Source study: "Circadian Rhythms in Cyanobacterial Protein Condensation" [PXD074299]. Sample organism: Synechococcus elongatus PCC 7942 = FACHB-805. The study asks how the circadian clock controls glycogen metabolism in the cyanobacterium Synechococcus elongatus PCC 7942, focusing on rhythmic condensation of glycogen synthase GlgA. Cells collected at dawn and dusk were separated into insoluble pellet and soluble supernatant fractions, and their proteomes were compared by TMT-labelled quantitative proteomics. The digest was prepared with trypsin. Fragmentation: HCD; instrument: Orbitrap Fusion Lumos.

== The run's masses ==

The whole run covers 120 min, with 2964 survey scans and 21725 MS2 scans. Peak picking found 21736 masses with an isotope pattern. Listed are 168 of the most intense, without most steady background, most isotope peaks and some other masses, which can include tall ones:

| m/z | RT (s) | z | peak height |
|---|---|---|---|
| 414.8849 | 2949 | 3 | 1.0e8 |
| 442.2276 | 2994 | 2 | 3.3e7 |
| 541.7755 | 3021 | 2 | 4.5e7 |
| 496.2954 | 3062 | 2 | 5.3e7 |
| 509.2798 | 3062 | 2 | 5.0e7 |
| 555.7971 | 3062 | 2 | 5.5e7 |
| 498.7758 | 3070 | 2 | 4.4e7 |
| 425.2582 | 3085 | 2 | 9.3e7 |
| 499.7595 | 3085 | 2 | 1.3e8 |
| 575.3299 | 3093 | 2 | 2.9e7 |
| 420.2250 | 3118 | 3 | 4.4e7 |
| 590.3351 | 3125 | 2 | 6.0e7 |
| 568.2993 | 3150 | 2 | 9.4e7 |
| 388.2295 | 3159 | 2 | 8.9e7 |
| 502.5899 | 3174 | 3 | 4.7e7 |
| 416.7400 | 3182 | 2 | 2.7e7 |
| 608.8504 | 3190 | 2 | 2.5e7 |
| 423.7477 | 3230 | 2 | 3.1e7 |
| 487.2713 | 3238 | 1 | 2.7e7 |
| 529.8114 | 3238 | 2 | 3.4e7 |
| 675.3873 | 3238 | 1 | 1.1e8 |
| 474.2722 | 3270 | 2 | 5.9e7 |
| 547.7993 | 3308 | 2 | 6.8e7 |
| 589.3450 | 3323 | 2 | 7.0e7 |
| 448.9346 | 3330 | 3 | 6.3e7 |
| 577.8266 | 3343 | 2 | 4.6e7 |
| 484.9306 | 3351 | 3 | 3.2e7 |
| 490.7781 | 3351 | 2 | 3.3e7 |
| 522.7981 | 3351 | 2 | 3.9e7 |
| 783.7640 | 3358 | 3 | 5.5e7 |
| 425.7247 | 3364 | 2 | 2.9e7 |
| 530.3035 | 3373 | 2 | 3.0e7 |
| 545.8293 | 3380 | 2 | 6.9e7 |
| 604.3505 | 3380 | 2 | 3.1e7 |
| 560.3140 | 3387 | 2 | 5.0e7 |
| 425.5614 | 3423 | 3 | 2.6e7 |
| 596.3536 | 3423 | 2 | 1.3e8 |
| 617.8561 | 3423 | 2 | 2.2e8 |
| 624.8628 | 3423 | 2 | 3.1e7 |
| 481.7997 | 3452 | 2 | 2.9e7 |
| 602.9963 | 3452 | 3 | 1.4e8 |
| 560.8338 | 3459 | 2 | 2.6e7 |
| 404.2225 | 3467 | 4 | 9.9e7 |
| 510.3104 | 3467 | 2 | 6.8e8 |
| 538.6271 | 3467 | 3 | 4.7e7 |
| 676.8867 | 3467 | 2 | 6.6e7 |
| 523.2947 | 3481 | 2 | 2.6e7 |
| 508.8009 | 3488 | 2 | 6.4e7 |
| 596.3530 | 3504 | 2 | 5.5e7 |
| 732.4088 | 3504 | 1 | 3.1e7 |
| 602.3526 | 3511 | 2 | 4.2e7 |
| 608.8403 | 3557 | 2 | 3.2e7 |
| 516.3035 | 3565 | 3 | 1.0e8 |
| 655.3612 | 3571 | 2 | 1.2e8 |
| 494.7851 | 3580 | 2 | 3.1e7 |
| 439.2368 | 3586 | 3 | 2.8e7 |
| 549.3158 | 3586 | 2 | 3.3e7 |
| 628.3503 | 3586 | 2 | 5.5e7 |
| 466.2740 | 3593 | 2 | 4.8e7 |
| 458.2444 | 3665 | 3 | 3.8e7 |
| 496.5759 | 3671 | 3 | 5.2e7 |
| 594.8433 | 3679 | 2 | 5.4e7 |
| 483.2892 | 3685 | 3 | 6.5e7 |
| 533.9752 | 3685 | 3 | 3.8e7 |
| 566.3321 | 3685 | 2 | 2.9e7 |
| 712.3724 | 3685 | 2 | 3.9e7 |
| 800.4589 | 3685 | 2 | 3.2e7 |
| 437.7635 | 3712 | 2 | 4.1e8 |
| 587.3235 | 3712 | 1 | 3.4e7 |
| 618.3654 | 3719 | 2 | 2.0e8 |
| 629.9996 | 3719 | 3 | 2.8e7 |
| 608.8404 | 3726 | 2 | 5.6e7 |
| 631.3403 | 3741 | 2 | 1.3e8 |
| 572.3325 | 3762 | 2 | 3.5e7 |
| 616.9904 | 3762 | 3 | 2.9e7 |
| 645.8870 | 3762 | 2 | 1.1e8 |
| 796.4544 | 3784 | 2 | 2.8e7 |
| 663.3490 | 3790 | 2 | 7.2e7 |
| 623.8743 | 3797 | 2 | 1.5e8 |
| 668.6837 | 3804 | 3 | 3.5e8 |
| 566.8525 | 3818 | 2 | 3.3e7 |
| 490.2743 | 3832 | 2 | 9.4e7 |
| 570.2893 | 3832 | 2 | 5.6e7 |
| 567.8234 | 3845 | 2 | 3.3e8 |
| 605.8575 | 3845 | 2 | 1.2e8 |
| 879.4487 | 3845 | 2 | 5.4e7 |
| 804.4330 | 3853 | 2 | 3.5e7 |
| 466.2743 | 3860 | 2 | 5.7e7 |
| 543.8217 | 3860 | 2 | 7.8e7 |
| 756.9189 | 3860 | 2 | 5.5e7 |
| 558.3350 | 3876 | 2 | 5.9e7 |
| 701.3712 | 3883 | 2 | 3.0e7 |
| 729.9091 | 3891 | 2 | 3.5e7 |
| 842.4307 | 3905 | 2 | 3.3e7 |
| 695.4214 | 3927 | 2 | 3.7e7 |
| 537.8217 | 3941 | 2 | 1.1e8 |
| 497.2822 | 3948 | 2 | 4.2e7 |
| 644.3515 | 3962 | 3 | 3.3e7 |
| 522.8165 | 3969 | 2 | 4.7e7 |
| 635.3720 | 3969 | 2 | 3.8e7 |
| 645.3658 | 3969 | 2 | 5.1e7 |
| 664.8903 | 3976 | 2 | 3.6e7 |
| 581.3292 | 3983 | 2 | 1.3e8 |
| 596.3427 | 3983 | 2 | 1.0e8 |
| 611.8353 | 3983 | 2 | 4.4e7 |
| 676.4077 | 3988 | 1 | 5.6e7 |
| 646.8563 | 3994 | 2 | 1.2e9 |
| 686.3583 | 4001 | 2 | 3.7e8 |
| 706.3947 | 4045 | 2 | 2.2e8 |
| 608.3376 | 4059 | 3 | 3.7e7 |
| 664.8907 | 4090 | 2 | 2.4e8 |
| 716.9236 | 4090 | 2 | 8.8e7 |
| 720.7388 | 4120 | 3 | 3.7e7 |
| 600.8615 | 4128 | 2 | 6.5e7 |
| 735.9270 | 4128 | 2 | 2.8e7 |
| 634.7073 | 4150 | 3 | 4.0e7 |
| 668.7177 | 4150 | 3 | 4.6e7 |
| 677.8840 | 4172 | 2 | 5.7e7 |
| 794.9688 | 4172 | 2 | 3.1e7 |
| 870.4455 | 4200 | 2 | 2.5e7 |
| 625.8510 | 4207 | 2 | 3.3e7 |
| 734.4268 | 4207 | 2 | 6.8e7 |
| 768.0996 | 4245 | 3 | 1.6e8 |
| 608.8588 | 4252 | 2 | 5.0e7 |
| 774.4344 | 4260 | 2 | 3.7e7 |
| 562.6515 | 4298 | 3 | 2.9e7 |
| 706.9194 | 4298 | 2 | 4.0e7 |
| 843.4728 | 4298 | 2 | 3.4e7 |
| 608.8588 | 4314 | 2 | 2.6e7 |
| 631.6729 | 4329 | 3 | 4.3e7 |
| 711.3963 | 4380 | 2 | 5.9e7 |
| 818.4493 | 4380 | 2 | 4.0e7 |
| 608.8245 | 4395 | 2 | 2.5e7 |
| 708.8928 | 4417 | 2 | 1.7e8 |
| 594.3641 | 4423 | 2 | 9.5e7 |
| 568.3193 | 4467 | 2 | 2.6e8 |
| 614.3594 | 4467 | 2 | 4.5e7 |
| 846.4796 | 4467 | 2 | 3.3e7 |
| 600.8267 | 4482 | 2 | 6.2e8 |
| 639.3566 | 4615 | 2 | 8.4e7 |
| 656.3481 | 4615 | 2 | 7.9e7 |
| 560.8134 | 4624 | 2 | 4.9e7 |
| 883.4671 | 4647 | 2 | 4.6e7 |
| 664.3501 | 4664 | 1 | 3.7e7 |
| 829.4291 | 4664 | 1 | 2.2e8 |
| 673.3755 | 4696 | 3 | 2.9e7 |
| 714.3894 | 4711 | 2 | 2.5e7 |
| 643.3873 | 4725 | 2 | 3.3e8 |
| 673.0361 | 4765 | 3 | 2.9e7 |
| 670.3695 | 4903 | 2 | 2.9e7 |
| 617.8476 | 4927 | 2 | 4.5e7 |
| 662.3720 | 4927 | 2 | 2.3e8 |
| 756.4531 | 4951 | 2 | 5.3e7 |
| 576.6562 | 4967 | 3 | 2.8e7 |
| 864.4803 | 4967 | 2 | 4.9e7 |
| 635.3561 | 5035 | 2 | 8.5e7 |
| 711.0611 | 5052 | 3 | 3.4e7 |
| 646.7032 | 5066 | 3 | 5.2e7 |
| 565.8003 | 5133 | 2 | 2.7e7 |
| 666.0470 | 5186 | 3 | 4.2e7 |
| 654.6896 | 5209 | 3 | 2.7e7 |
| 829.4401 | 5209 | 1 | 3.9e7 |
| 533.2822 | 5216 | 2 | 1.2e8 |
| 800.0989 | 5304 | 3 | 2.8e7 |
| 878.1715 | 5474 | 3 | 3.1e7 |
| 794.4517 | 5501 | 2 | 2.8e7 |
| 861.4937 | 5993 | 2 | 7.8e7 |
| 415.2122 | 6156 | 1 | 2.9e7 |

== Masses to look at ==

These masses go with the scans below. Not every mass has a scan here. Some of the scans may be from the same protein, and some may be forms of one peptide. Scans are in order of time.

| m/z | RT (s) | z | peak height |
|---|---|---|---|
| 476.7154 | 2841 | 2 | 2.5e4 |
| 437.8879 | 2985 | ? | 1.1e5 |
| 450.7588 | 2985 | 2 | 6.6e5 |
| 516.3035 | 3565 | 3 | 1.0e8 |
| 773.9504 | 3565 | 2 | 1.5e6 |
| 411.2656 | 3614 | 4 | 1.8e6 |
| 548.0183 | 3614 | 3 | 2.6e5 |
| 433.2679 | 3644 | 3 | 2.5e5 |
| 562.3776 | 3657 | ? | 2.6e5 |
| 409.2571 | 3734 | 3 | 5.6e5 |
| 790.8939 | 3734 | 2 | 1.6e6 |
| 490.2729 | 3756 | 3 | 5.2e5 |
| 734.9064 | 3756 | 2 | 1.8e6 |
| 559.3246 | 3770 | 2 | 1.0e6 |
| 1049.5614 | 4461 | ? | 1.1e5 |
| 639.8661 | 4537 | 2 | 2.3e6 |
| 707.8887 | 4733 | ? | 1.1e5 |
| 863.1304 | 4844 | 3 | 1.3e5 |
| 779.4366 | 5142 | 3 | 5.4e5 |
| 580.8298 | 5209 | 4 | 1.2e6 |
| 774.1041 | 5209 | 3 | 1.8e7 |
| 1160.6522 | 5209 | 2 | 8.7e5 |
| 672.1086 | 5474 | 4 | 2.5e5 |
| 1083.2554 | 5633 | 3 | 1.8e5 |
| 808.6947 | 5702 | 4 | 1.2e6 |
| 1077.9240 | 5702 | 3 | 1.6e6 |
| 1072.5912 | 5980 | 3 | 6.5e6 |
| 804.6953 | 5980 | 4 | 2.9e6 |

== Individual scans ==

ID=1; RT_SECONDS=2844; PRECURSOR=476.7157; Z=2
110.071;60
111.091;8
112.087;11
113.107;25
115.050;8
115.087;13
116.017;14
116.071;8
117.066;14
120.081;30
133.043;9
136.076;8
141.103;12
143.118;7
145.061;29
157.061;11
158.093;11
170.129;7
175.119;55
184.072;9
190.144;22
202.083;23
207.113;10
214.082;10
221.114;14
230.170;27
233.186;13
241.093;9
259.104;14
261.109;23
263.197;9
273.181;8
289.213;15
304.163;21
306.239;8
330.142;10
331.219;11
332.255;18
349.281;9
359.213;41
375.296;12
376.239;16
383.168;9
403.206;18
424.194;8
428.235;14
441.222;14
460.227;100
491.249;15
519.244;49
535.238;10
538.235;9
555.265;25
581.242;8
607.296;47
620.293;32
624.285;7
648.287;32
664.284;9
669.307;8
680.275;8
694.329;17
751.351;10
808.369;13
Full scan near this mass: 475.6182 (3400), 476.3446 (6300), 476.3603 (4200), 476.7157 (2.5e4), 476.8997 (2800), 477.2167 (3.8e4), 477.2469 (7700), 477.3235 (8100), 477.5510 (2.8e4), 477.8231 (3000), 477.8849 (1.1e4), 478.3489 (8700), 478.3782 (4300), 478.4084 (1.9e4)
Top candidate: SGGGSFGGGGGR [near certain]
Source protein: RNA-binding region RNP-1 (Synpcc7942_0679, Q31QF8)
Ion assignments:
175.119: y1
403.206: y5
460.227: y6
607.296: y7
694.329: y8
751.351: y9
808.369: y10
145.061: b2
202.083: b3
259.104: b4
158.093: y1-NH3
424.194: y11-H2O++
184.072: b3-H2O
241.093: b4-H2O
117.066: a2
112.087: imm. R-NH3
120.081: imm. F

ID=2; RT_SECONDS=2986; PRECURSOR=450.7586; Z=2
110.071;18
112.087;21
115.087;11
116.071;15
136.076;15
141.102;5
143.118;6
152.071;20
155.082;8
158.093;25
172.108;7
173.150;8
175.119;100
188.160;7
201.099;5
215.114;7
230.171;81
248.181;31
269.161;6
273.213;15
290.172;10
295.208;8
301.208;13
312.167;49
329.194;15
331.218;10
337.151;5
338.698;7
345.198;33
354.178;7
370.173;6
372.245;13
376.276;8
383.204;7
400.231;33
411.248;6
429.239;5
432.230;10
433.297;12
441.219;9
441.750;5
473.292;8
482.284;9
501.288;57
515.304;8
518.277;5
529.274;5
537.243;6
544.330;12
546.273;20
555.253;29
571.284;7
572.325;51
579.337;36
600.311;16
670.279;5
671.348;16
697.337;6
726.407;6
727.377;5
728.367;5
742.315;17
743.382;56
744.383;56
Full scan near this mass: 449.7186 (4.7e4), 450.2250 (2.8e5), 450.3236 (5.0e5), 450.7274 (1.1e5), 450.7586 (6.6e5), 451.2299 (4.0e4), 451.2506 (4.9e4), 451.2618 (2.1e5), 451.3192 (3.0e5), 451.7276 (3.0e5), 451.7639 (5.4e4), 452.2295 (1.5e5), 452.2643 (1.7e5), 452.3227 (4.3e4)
Top candidate: [+229.1629]-AAEAPGR [near certain]
Source protein: IMP dehydrogenase related 2 (Synpcc7942_1831, Q31M58)
Ion assignments:
175.119: y1
329.194: y3
400.231: y4
529.274: y5
600.311: y6
301.208: b1
372.245: b2
501.288: b3
572.325: b4
726.407: b6
158.093: y1-NH3
215.114: y2-NH3
312.167: y3-NH3
383.204: y4-NH3
273.213: a1
473.292: a3
544.330: a4
441.750: precursor-H2O++
112.087: imm. R-NH3
230.171: intact tag

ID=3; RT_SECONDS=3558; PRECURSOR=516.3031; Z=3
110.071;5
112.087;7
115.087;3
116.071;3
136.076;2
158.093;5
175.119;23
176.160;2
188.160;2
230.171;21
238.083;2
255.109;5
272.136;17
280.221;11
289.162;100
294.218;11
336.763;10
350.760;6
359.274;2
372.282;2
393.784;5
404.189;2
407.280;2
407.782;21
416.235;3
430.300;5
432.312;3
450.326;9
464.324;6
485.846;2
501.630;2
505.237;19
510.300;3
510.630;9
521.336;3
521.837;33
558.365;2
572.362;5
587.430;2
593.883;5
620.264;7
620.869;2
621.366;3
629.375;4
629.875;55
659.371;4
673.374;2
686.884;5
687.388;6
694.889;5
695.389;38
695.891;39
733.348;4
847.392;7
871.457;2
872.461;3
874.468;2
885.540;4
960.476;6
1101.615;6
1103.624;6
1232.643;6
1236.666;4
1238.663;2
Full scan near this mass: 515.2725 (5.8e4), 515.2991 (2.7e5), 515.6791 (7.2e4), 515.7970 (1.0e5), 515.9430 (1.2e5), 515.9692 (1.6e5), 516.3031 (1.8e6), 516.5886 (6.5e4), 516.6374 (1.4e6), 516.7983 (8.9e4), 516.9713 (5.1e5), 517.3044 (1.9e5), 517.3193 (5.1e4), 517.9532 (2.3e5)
Top candidate: [+229.1629]-K[+229.1629]INIDTDNR [near certain]
Source protein: Fructose-1,6-bisphosphate aldolase (cbbA, Q8VW88)
Ion assignments:
175.119: y1
289.162: y2
404.189: y3
505.237: y4
620.264: y5
733.348: y6
847.392: y7
960.476: y8
587.430: b1
294.218: b1++
350.760: b2++
407.782: b3++
464.324: b4++
521.837: b5++
572.362: b6++
629.875: b7++
158.093: y1-NH3
272.136: y2-NH3
620.869: b7-H2O++
621.366: b7-NH3++
510.300: precursor-H2O+++
510.630: precursor-NH3+++
112.087: imm. R-NH3
230.171: intact tag

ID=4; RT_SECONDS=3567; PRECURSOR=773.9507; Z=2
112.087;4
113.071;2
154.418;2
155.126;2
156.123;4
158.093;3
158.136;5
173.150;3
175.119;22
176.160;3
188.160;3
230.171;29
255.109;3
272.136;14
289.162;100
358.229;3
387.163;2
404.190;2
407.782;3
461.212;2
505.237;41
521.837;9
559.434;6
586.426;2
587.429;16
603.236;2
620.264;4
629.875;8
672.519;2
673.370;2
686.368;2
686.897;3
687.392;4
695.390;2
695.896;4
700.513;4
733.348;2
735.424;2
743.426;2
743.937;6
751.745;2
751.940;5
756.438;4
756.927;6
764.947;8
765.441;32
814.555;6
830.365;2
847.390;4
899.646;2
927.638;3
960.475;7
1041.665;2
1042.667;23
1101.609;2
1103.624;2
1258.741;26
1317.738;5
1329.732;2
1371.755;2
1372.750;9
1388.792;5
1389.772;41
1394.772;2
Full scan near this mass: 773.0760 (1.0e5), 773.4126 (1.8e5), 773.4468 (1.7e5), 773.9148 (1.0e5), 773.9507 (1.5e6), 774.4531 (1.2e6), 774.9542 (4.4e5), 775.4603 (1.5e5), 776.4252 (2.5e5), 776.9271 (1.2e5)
The same neutral mass as scan 3, at another charge and at about the same time. Shared peaks include that scan's y1, y2, y3, y4, y5, y6, y7 and y8.
Top candidate: [+229.1629]-K[+229.1629]INIDTDNR [near certain]
Source protein: Fructose-1,6-bisphosphate aldolase (cbbA, Q8VW88)
Ion assignments:
175.119: y1
289.162: y2
404.190: y3
505.237: y4
620.264: y5
733.348: y6
847.390: y7
960.475: y8
587.429: b1
700.513: b2
814.555: b3
927.638: b4
1042.667: b5
521.837: b5++
1258.741: b7
629.875: b7++
686.897: b8++
158.093: y1-NH3
272.136: y2-NH3
387.163: y3-NH3
603.236: y5-NH3
830.365: y7-NH3
559.434: a1
672.519: a2
899.646: a4
764.947: precursor-H2O++
765.441: precursor-NH3++
112.087: imm. R-NH3
230.171: intact tag
687.392: b8++ isotope

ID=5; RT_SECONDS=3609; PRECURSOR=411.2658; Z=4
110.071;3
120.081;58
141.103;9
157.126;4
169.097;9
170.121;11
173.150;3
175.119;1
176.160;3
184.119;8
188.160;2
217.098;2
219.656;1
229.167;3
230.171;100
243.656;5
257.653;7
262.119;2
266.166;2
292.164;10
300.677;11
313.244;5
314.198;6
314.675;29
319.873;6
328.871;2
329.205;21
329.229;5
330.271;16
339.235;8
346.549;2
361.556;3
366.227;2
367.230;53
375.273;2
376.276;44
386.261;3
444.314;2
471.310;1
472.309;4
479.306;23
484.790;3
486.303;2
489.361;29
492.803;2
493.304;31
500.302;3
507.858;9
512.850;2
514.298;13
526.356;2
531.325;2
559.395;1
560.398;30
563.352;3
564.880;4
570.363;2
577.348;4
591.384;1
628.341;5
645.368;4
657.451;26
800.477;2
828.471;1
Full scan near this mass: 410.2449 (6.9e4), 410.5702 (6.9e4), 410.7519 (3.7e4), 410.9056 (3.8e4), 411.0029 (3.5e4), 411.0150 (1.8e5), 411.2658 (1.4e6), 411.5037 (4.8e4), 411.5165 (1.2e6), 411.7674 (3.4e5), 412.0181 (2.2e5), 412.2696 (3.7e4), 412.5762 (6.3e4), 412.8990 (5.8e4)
Top candidate: [+229.1629]-HFNK[+229.1629]PAIK[+229.1629] [near certain]
Source protein: Fructose-1,6-bisphosphate aldolase (cbbA, Q8VW88)
Ion assignments:
376.276: y1
489.361: y2
560.398: y3
657.451: y4
329.229: y4++
507.858: y5++
564.880: y6++
367.230: b1
184.119: b1++
514.298: b2
257.653: b2++
628.341: b3
314.675: b3++
493.304: b4++
329.205: b4+++
361.556: b5+++
577.348: b6++
484.790: b4-NH3++
339.235: a1
486.303: a2
141.103: internal PA-CO
169.097: internal PA
262.119: internal FN
444.314: internal NK[+229.1629]-CO
472.309: internal NK[+229.1629]
526.356: internal K[+229.1629]PA
110.071: imm. H
120.081: imm. F
230.171: intact tag

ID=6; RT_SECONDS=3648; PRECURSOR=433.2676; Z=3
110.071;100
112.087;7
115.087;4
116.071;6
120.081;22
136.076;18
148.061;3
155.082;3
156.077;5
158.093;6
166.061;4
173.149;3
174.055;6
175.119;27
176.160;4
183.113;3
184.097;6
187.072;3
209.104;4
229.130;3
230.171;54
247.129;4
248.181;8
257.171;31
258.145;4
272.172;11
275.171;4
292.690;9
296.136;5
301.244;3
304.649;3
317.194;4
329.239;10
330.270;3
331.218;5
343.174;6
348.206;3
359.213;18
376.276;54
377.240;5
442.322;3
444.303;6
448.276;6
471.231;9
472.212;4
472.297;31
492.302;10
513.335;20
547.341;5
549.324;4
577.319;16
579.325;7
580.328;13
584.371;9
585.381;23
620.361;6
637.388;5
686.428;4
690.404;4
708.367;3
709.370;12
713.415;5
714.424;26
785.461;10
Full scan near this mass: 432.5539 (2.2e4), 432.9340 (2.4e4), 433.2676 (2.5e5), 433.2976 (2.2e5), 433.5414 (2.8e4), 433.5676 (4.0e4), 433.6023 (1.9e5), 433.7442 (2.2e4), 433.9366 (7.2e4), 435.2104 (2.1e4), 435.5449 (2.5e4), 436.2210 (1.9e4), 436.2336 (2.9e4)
Top candidate: [+229.1629]-EILEAHK[+229.1629] [near certain]
Source protein: Photosystem I P700 chlorophyll a apoprotein A2 (psaB, Q31LJ1) (or a close relative)
Ion assignments:
376.276: y1
513.335: y2
257.171: y2++
584.371: y3
292.690: y3++
713.415: y4
359.213: b1
472.297: b2
585.381: b3
714.424: b4
785.461: b5
348.206: y4-H2O++
331.218: a1
444.303: a2
686.428: a4
209.104: internal AH
110.071: imm. H
230.171: intact tag

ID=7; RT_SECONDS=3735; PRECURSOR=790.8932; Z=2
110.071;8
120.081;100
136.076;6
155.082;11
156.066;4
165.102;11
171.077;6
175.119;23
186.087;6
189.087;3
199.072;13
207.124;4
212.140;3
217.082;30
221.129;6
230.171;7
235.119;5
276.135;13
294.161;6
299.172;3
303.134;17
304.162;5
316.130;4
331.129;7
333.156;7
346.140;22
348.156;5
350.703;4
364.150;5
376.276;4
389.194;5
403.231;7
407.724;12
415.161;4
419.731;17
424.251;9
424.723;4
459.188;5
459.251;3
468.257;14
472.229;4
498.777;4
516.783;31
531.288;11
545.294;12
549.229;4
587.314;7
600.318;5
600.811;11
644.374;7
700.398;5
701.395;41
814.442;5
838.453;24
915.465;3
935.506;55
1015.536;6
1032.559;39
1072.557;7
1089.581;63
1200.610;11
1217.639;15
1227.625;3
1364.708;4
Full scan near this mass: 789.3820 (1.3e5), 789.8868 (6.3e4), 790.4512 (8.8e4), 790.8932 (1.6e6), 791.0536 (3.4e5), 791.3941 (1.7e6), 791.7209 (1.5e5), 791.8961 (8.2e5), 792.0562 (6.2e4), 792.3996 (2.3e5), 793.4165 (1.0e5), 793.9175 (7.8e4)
Top candidate: no confident match

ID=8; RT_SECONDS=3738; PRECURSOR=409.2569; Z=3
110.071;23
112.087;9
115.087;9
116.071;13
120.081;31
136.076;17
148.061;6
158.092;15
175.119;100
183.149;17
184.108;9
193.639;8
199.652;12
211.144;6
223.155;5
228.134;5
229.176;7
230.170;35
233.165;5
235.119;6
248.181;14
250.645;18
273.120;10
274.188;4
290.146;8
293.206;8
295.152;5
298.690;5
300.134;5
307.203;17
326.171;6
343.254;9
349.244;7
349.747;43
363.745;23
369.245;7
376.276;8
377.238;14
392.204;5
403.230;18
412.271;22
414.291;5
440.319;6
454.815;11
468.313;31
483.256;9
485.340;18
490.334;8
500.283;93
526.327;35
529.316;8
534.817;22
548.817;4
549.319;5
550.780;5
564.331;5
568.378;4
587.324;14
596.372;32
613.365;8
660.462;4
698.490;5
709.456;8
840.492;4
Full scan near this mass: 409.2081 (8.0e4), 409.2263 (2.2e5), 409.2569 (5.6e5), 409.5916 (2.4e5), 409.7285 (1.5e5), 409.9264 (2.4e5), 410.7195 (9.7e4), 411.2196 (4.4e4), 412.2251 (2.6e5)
Top candidate: [+229.1629]-RVQLPIDR [near certain]
Source protein: RNA-binding region RNP-1 (Synpcc7942_0679, Q31QF8)
Ion assignments:
175.119: y1
290.146: y2
403.230: y3
500.283: y4
250.645: y4++
613.365: y5
840.492: y7
193.639: b1++
485.340: b2
307.203: b3++
363.745: b4++
412.271: b5++
526.327: b7++
158.092: y1-NH3
273.120: y2-NH3
483.256: y4-NH3
468.313: b2-NH3
596.372: b3-NH3
298.690: b3-NH3++
709.456: b4-NH3
183.149: internal LP-CO
211.144: internal LP
228.134: internal VQ
326.171: internal PID
112.087: imm. R-NH3
230.170: intact tag

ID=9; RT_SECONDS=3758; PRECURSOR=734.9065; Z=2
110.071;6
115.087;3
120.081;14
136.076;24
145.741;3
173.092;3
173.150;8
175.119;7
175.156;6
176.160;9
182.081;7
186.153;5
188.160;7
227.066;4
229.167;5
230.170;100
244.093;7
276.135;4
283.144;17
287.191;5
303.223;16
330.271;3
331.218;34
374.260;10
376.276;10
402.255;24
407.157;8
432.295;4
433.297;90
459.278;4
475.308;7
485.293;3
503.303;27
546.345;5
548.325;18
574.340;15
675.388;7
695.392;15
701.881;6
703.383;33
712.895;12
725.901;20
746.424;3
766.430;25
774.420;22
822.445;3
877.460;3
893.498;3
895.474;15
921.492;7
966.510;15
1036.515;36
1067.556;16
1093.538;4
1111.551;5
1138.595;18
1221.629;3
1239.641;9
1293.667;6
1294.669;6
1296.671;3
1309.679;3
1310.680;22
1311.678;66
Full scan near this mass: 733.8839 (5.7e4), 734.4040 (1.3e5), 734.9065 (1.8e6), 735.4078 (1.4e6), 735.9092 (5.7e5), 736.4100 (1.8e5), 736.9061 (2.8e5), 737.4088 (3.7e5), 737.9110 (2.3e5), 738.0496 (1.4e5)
Top candidate: [+229.1629]-TATAEAFDGK[+229.1629] [near certain]
Source protein: Chromosomal replication initiator protein DnaA (dnaA, Q31P89)
Ion assignments:
376.276: y1
433.297: y2
548.325: y3
695.392: y4
766.430: y5
895.474: y6
966.510: y7
1067.556: y8
1138.595: y9
331.218: b1
402.255: b2
503.303: b3
574.340: b4
703.383: b5
774.420: b6
921.492: b7
1036.515: b8
1093.538: b9
877.460: y6-H2O
485.293: b3-H2O
303.223: a1
374.260: a2
475.308: a3
546.345: a4
675.388: a5
746.424: a6
893.498: a7
725.901: precursor-H2O++
173.092: internal AT
120.081: imm. F
230.170: intact tag

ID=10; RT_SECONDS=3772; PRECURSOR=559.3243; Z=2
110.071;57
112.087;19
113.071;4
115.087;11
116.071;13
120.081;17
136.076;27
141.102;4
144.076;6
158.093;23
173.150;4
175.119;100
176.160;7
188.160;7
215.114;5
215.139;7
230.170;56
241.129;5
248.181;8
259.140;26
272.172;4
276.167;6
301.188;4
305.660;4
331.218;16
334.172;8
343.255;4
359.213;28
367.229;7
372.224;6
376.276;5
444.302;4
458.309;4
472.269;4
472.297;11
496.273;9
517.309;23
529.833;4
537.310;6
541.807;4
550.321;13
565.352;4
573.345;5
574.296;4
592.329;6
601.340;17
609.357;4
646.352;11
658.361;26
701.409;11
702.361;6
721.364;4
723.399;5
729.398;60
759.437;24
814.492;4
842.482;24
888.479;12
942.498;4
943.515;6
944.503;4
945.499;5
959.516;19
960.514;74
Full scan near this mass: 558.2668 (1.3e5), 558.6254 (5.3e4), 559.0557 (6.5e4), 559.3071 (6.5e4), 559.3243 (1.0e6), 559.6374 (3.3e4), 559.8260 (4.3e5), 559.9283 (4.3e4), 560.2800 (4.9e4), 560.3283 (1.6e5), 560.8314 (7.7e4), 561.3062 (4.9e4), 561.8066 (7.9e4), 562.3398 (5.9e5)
Top candidate: [+229.1629]-ELEGALTR [near certain]
Source protein: Chromosomal replication initiator protein DnaA (dnaA, Q31P89)
Ion assignments:
175.119: y1
276.167: y2
517.309: y5
646.352: y6
759.437: y7
359.213: b1
472.297: b2
601.340: b3
658.361: b4
729.398: b5
842.482: b6
158.093: y1-NH3
259.140: y2-NH3
372.224: y3-NH3
331.218: a1
444.302: a2
573.345: a3
701.409: a5
814.492: a6
550.321: precursor-H2O++
215.139: internal LT
112.087: imm. R-NH3
230.170: intact tag

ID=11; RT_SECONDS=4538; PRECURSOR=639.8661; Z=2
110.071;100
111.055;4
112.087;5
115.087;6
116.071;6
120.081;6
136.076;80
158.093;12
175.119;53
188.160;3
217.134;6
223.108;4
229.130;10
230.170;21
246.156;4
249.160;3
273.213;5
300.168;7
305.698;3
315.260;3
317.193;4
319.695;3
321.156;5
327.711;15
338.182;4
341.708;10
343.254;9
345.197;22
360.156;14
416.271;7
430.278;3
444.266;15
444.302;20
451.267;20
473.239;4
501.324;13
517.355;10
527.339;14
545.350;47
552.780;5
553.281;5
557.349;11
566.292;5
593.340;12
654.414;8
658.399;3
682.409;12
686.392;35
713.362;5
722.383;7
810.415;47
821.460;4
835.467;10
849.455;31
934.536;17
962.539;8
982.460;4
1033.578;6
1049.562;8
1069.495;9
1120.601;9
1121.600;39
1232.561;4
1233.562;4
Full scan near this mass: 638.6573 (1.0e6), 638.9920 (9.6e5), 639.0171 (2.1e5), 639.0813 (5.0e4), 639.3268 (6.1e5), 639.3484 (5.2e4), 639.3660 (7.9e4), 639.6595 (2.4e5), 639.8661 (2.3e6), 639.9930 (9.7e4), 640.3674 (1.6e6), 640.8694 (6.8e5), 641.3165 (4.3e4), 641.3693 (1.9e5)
Top candidate: [+229.1629]-DVIEYIAAR [near certain]
Source protein: Chromosomal replication initiator protein DnaA (dnaA, Q31P89)
Ion assignments:
175.119: y1
246.156: y2
317.193: y3
430.278: y4
593.340: y5
722.383: y6
835.467: y7
934.536: y8
345.197: b1
444.266: b2
557.349: b3
686.392: b4
849.455: b5
962.539: b6
1033.578: b7
158.093: y1-NH3
229.130: y2-NH3
300.168: y3-NH3
416.271: a2
658.399: a4
821.460: a5
112.087: imm. R-NH3
136.076: imm. Y
230.170: intact tag
Apparently also in the isolation window: [+229.1629]-LTTHYSGDPFDLYR [z=3] - y2 338.182, b2 444.302, y3 451.267, b3 545.350, y4 566.292, b4 682.409, y5 713.362, y6 810.415, y8 982.460, y9 1069.495, y10 1232.561

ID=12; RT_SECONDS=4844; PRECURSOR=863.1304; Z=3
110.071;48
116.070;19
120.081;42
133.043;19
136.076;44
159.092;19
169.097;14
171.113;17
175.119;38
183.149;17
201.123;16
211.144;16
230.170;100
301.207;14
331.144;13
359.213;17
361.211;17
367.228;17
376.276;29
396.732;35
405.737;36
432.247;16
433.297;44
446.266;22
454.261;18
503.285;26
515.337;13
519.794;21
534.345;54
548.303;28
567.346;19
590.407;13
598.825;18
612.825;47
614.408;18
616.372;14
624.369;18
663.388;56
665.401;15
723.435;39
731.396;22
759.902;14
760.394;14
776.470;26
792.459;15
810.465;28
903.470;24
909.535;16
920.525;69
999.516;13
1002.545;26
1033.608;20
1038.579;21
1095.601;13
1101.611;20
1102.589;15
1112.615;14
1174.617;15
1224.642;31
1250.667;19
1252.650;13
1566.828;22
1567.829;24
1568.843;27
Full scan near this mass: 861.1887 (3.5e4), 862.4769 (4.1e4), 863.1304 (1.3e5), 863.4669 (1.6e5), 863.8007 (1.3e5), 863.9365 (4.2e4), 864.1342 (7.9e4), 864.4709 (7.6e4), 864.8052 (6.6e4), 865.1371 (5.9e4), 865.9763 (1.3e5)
Top candidate: [+229.1629]-HSIGVSVEGELGC[+57.0215]LGSLETGK[+229.1629] [near certain]
Source protein: Fructose-1,6-bisphosphate aldolase (cbbA, Q8VW88)
Ion assignments:
376.276: y1
433.297: y2
534.345: y3
663.388: y4
776.470: y5
920.525: y7
1033.608: y8
1250.667: y10
367.228: b1
454.261: b2
567.346: b3
624.369: b4
723.435: b5
810.465: b6
405.737: b6++
909.535: b7
1038.579: b8
519.794: b8++
1095.601: b9
548.303: b9++
1224.642: b10
612.825: b10++
792.459: b6-H2O
396.732: b6-H2O++
446.266: b7-H2O++
171.113: internal IG
201.123: internal SI
331.144: internal LGC[+57.0215]
110.071: imm. H
133.043: imm. C(cam)
230.170: intact tag

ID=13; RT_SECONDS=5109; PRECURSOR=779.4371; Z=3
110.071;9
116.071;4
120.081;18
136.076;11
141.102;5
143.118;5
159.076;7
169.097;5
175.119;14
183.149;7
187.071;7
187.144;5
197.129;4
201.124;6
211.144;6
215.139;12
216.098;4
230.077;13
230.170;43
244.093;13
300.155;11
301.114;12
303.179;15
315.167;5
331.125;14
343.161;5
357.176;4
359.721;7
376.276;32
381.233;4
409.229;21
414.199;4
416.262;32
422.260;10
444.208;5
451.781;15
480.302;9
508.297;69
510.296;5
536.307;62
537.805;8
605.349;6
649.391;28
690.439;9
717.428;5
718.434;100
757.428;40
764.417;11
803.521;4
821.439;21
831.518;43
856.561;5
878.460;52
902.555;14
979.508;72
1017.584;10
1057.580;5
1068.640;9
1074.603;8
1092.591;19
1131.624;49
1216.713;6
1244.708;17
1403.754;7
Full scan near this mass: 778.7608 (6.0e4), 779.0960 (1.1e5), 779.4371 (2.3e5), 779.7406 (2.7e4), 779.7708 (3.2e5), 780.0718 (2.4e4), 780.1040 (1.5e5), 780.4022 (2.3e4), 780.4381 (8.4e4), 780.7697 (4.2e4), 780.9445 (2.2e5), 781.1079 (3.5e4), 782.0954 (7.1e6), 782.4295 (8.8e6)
Top candidate: no reliable match

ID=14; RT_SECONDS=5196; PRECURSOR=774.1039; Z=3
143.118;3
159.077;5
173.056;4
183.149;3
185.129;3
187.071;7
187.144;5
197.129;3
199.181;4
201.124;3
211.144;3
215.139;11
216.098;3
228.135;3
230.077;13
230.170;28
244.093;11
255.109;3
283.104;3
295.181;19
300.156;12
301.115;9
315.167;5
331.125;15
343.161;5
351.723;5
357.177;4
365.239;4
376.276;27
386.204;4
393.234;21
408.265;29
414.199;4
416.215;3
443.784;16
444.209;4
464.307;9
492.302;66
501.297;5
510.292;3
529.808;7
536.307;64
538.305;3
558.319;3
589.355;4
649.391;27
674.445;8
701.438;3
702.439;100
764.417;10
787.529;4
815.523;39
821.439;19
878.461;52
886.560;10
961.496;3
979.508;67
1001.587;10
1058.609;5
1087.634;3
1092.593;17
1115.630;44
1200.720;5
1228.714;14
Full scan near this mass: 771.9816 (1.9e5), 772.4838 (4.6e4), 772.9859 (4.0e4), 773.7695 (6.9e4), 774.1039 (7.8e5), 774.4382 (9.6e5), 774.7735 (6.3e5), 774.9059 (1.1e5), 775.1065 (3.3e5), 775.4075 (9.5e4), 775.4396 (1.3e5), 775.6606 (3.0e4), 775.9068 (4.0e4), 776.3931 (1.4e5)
Top candidate: [+229.1629]-YVPIIADGGLITGGDIC[+57.0215]K[+229.1629] [near certain]
Source protein: IMP dehydrogenase related 2 (Synpcc7942_1831, Q31M58)
Ion assignments:
376.276: y1
536.307: y2
649.391: y3
764.417: y4
821.439: y5
878.461: y6
979.508: y7
1092.593: y8
393.234: b1
492.302: b2
589.355: b3
702.439: b4
815.523: b5
886.560: b6
1001.587: b7
1058.609: b8
1115.630: b9
1228.714: b10
961.496: y7-H2O
365.239: a1
464.307: a2
674.445: a4
787.529: a5
1087.634: a9
1200.720: a10
159.077: internal TG
173.056: internal DG
183.149: internal PI-CO
185.129: internal IA
187.071: internal AD
187.144: internal IT-CO
197.129: internal VP
211.144: internal PI
215.139: internal IT
216.098: internal TGG
228.135: internal GGL
230.077: internal DGG
244.093: internal ADG
300.156: internal IAD
301.115: internal ADGG
331.125: internal TGGD
343.161: internal DGGL
357.177: internal IADG
510.292: internal PIIAD
230.170: intact tag

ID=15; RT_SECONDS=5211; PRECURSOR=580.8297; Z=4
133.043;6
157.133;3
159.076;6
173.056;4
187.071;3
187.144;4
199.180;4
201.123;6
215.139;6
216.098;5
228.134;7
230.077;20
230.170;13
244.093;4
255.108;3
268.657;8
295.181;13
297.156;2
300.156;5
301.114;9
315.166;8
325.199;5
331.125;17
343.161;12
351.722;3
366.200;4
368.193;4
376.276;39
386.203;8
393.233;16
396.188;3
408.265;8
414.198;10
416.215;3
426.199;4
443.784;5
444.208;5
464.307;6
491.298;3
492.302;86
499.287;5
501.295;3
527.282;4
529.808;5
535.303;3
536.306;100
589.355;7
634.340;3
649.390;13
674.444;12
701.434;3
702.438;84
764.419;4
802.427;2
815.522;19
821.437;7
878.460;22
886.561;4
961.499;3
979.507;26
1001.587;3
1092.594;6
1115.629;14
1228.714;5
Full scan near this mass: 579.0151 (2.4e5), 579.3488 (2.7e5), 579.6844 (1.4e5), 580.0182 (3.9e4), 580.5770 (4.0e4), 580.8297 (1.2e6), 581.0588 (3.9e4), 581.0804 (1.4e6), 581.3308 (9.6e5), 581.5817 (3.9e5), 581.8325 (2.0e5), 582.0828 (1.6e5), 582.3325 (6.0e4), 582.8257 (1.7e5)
The same neutral mass as scan 14, at another charge and at about the same time. The peaks in common include that scan's y1, y2, y3, y4, y5, y6, y7 and y8.
Top candidate: [+229.1629]-YVPIIADGGLITGGDIC[+57.0215]K[+229.1629] [near certain]
Source protein: IMP dehydrogenase related 2 (Synpcc7942_1831, Q31M58)
Ion assignments:
376.276: y1
536.306: y2
268.657: y2++
649.390: y3
325.199: y3++
764.419: y4
821.437: y5
878.460: y6
979.507: y7
1092.594: y8
393.233: b1
492.302: b2
589.355: b3
702.438: b4
815.522: b5
886.561: b6
1001.587: b7
1115.629: b9
1228.714: b10
961.499: y7-H2O
464.307: a2
674.444: a4
159.076: internal TG
173.056: internal DG
187.071: internal AD
187.144: internal IT-CO
215.139: internal IT
216.098: internal TGG
228.134: internal GGL
230.077: internal DGG
244.093: internal ADG
300.156: internal IAD
301.114: internal ADGG
331.125: internal TGGD
343.161: internal DGGL
133.043: imm. C(cam)
230.170: intact tag

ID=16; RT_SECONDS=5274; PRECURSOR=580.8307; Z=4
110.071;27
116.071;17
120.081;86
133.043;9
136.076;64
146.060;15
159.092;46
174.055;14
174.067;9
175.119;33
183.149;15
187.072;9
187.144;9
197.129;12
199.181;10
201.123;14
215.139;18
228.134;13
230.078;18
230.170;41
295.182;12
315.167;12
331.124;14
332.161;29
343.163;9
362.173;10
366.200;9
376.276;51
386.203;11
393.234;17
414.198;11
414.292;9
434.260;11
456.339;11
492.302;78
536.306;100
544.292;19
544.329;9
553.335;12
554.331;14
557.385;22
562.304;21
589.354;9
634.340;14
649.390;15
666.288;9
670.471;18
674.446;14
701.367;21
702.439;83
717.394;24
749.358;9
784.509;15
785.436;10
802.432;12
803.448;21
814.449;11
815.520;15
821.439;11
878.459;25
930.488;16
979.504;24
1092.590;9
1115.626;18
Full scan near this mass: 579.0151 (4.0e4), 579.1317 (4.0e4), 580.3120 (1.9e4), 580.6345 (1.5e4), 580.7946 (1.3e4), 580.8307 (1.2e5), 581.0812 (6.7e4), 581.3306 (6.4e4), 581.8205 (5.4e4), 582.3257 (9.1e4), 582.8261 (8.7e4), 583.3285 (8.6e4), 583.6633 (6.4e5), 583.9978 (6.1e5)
The same neutral mass as scan 14, at another charge. Shared peaks include that scan's b9, y1, y2, y3, y5, y6, y7 and y8.
Top candidate: [+229.1629]-YVPIIADGGLITGGDIC[+57.0215]K[+229.1629] [near certain]
Source protein: IMP dehydrogenase related 2 (Synpcc7942_1831, Q31M58)
Ion assignments:
376.276: y1
536.306: y2
649.390: y3
821.439: y5
878.459: y6
979.504: y7
1092.590: y8
393.234: b1
492.302: b2
589.354: b3
702.439: b4
815.520: b5
1115.626: b9
674.446: a4
228.134: internal GGL
230.078: internal DGG
331.124: internal TGGD
343.163: internal DGGL
133.043: imm. C(cam)
136.076: imm. Y
230.170: intact tag

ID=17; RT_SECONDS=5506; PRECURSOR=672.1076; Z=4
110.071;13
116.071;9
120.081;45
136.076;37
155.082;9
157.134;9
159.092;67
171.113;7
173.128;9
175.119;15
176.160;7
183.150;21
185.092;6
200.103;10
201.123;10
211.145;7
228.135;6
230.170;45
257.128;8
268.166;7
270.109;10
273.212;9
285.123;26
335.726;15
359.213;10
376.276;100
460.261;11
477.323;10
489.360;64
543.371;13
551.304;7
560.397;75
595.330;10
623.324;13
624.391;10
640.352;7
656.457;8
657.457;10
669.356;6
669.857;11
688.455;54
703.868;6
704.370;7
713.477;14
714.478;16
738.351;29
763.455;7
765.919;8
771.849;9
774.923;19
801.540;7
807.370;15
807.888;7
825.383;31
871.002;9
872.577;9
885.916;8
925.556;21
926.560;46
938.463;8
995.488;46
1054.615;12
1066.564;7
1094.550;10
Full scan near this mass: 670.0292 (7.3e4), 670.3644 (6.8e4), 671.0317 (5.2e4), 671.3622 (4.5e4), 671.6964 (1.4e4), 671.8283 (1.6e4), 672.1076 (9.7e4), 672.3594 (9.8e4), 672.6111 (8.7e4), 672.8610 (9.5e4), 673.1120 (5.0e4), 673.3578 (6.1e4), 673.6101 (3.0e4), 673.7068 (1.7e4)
Top candidate: unassigned

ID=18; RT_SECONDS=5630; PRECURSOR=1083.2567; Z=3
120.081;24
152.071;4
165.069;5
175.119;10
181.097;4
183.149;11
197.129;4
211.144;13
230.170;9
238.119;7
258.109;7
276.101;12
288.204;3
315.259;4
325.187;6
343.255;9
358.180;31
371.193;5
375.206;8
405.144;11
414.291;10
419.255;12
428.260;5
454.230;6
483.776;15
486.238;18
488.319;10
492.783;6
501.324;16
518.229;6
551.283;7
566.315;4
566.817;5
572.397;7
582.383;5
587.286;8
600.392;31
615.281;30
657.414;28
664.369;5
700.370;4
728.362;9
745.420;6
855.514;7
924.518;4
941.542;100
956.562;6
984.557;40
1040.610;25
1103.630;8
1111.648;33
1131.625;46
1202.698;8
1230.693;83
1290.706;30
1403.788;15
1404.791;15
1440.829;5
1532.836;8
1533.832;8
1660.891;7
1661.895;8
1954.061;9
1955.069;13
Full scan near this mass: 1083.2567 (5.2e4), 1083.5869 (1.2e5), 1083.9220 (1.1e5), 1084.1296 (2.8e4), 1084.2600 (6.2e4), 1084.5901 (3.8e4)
Top candidate: no peptide assigned

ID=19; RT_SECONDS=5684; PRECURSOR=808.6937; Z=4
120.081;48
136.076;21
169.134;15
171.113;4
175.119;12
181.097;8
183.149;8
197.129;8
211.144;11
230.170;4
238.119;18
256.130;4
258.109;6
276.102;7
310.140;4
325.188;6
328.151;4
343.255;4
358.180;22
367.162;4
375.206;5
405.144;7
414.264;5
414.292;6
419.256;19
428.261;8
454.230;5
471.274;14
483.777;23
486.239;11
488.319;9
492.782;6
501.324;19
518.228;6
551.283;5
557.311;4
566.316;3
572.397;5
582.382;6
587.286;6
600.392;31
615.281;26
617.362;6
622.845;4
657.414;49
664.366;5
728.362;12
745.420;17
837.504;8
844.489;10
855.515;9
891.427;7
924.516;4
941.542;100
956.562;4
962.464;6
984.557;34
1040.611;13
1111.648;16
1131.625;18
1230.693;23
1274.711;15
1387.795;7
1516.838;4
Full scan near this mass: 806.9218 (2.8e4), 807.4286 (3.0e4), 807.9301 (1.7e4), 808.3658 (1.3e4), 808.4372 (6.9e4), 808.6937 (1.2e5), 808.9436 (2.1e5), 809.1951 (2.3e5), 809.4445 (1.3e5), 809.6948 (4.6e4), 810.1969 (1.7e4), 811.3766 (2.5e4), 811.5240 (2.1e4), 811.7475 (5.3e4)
Top candidate: [+229.1629]-IASVGPTEFVPLM[+15.9949]QELYAVPVQESLIR [near certain]
Source protein: IMP dehydrogenase related 2 (Synpcc7942_1831, Q31M58)
Ion assignments:
175.119: y1
488.319: y4
617.362: y5
745.420: y6
844.489: y7
941.542: y8
471.274: y8++
1040.611: y9
1111.648: y10
1274.711: y11
1387.795: y12
1516.838: y13
343.255: b1
414.292: b2
501.324: b3
600.392: b4
657.414: b5
855.515: b7
984.557: b8
1131.625: b9
1230.693: b10
924.516: y8-NH3
582.382: b4-H2O
837.504: b7-H2O
572.397: a4
956.562: a8
169.134: internal VP-CO
171.113: internal AV
183.149: internal PL-CO
197.129: internal VP
211.144: internal PL
238.119: internal GPT-H2O
256.130: internal GPT
258.109: internal QE
276.102: internal M[+15.9949]Q
310.140: internal PTE-H2O
325.188: internal PVQ
328.151: internal PTE
358.180: internal PLM[+15.9949]
405.144: internal M[+15.9949]QE
454.230: internal PVQE
486.239: internal PLM[+15.9949]Q
518.228: internal LM[+15.9949]QE
615.281: internal PLM[+15.9949]QE
728.362: internal PLM[+15.9949]QEL
120.081: imm. F
136.076: imm. Y
230.170: intact tag

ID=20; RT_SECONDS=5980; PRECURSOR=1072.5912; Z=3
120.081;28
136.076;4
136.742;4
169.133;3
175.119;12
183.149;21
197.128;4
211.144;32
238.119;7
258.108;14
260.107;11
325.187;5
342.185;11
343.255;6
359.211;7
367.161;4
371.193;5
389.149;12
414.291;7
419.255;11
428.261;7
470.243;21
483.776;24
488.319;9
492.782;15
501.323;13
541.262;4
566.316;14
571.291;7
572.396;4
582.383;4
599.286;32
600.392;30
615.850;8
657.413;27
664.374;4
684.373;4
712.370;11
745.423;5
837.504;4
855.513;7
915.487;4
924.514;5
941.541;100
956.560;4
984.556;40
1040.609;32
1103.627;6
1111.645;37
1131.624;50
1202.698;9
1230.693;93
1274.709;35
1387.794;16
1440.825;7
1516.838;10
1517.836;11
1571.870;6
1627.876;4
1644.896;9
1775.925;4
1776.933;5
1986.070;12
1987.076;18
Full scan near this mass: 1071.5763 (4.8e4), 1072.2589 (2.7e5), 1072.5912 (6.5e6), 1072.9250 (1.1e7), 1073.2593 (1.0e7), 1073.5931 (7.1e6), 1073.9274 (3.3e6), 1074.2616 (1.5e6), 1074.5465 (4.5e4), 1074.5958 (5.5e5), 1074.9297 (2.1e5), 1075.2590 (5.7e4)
Compared with scan 19, this peptide measures about 15.99 Da lighter. The peaks in common include that scan's y4, y6, y8, y9, y10, y11, y12 and y13.
Top candidate: [+229.1629]-IASVGPTEFVPLMQELYAVPVQESLIR [near certain]
Source protein: IMP dehydrogenase related 2 (Synpcc7942_1831, Q31M58)
Ion assignments:
175.119: y1
488.319: y4
745.423: y6
941.541: y8
1040.609: y9
1111.645: y10
1274.709: y11
1387.794: y12
1516.838: y13
1644.896: y14
1775.925: y15
1986.070: y17
343.255: b1
414.291: b2
501.323: b3
600.392: b4
657.413: b5
855.513: b7
984.556: b8
1131.624: b9
1230.693: b10
1440.825: b12
1571.870: b13
924.514: y8-NH3
1627.876: y14-NH3
582.383: b4-H2O
837.504: b7-H2O
572.396: a4
956.560: a8
1103.627: a9
1202.698: a10
169.133: internal VP-CO
183.149: internal PL-CO
197.128: internal VP
211.144: internal PL
258.108: internal QE
260.107: internal MQ
325.187: internal PVQ
342.185: internal PLM
371.193: internal QEL
389.149: internal MQE
470.243: internal PLMQ
541.262: internal PVQES
599.286: internal PLMQE
712.370: internal PLMQEL
120.081: imm. F
136.076: imm. Y
1517.836: y13 isotope
1776.933: y15 isotope
1987.076: y17 isotope

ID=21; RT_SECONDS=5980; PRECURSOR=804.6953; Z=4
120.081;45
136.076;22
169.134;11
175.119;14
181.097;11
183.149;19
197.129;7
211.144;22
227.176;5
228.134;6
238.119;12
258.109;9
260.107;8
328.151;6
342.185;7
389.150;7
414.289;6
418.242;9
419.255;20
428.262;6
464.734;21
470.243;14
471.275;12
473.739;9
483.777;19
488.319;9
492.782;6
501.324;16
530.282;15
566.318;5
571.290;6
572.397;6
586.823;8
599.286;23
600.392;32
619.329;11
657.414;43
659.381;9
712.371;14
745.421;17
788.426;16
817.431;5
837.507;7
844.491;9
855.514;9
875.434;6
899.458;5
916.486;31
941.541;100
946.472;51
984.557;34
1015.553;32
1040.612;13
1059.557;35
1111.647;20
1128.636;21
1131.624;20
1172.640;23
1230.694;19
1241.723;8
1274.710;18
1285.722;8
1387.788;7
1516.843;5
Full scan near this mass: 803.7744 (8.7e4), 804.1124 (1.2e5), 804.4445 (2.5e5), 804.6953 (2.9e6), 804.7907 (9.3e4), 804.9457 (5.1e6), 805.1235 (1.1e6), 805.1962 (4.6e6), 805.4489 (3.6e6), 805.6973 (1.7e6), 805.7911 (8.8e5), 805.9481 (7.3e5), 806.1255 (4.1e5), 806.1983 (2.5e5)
Same neutral mass as scan 20, in a different charge state and at about the same time. The peaks in common include that scan's y4, y6, y8, y9, y10, y11, y12 and y13.
Top candidate: [+229.1629]-IASVGPTEFVPLMQELYAVPVQESLIR [near certain]
Source protein: IMP dehydrogenase related 2 (Synpcc7942_1831, Q31M58)
Ion assignments:
175.119: y1
488.319: y4
745.421: y6
844.491: y7
941.541: y8
471.275: y8++
1040.612: y9
1111.647: y10
1274.710: y11
1387.788: y12
1516.843: y13
414.289: b2
501.324: b3
600.392: b4
657.414: b5
855.514: b7
984.557: b8
1131.624: b9
1230.694: b10
837.507: b7-H2O
572.397: a4
169.134: internal VP-CO
183.149: internal PL-CO
197.129: internal VP
211.144: internal PL
227.176: internal LI
228.134: internal VQ
258.109: internal QE
260.107: internal MQ
328.151: internal PTE
342.185: internal PLM
389.150: internal MQE
470.243: internal PLMQ
599.286: internal PLMQE
712.371: internal PLMQEL
120.081: imm. F
136.076: imm. Y

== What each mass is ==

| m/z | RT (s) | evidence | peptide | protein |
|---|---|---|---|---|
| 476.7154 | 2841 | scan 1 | SGGGSFGGGGGR | RNA-binding region RNP-1 (Q31QF8) |
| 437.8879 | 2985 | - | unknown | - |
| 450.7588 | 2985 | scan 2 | [+229.1629]-AAEAPGR | IMP dehydrogenase related 2 (Q31M58) |
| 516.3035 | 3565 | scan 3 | [+229.1629]-K[+229.1629]INIDTDNR | cbbA |
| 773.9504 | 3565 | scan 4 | [+229.1629]-K[+229.1629]INIDTDNR | cbbA |
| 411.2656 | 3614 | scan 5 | [+229.1629]-HFNK[+229.1629]PAIK[+229.1629] | cbbA |
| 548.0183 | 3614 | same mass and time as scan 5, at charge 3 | [+229.1629]-HFNK[+229.1629]PAIK[+229.1629] | cbbA |
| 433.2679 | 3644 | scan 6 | [+229.1629]-EILEAHK[+229.1629] | psaB (or a close relative) |
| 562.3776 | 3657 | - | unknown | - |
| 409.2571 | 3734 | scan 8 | [+229.1629]-RVQLPIDR | RNA-binding region RNP-1 (Q31QF8) |
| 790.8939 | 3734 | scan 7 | unknown | - |
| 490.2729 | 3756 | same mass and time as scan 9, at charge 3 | [+229.1629]-TATAEAFDGK[+229.1629] | dnaA |
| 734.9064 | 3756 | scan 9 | [+229.1629]-TATAEAFDGK[+229.1629] | dnaA |
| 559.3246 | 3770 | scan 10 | [+229.1629]-ELEGALTR | dnaA |
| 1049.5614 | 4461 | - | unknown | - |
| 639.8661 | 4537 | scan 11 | [+229.1629]-DVIEYIAAR | dnaA |
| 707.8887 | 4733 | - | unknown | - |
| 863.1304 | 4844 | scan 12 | [+229.1629]-HSIGVSVEGELGC[+57.0215]LGSLETGK[+229.1629] | cbbA |
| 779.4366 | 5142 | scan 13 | unknown | - |
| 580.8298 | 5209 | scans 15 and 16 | [+229.1629]-YVPIIADGGLITGGDIC[+57.0215]K[+229.1629] | IMP dehydrogenase related 2 (Q31M58) |
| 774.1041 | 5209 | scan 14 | [+229.1629]-YVPIIADGGLITGGDIC[+57.0215]K[+229.1629] | IMP dehydrogenase related 2 (Q31M58) |
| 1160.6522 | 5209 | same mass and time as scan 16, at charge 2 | [+229.1629]-YVPIIADGGLITGGDIC[+57.0215]K[+229.1629] | IMP dehydrogenase related 2 (Q31M58) |
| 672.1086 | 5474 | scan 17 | unknown | - |
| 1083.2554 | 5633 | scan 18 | unknown | - |
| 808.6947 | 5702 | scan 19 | [+229.1629]-IASVGPTEFVPLM[+15.9949]QELYAVPVQESLIR | IMP dehydrogenase related 2 (Q31M58) |
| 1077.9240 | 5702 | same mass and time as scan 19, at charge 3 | [+229.1629]-IASVGPTEFVPLM[+15.9949]QELYAVPVQESLIR | IMP dehydrogenase related 2 (Q31M58) |
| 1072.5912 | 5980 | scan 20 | [+229.1629]-IASVGPTEFVPLMQELYAVPVQESLIR | IMP dehydrogenase related 2 (Q31M58) |
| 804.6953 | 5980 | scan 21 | [+229.1629]-IASVGPTEFVPLMQELYAVPVQESLIR | IMP dehydrogenase related 2 (Q31M58) |

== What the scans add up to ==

- Scans 1 and 8: 2 peptides of RNA-binding region RNP-1 (Synpcc7942_0679, Q31QF8). These scans cover residues 29-36 and 84-95 of its 107 residues.
- Scans 2, 14, 15, 16, 19, 20 and 21: 3 peptides of IMP dehydrogenase related 2 (Synpcc7942_1831, Q31M58). These scans cover residues 94-120, 255-272 and 290-296 of its 387 residues.
- Scans 3, 4, 5 and 12: 3 peptides of Fructose-1,6-bisphosphate aldolase (cbbA, Q8VW88). These scans cover residues 133-153, 273-281 and 303-310 of its 357 residues.
- Scans 9, 10 and 11: 3 peptides of Chromosomal replication initiator protein DnaA (dnaA, Q31P89). These scans cover residues 51-60, 333-341 and 348-355 of its 482 residues.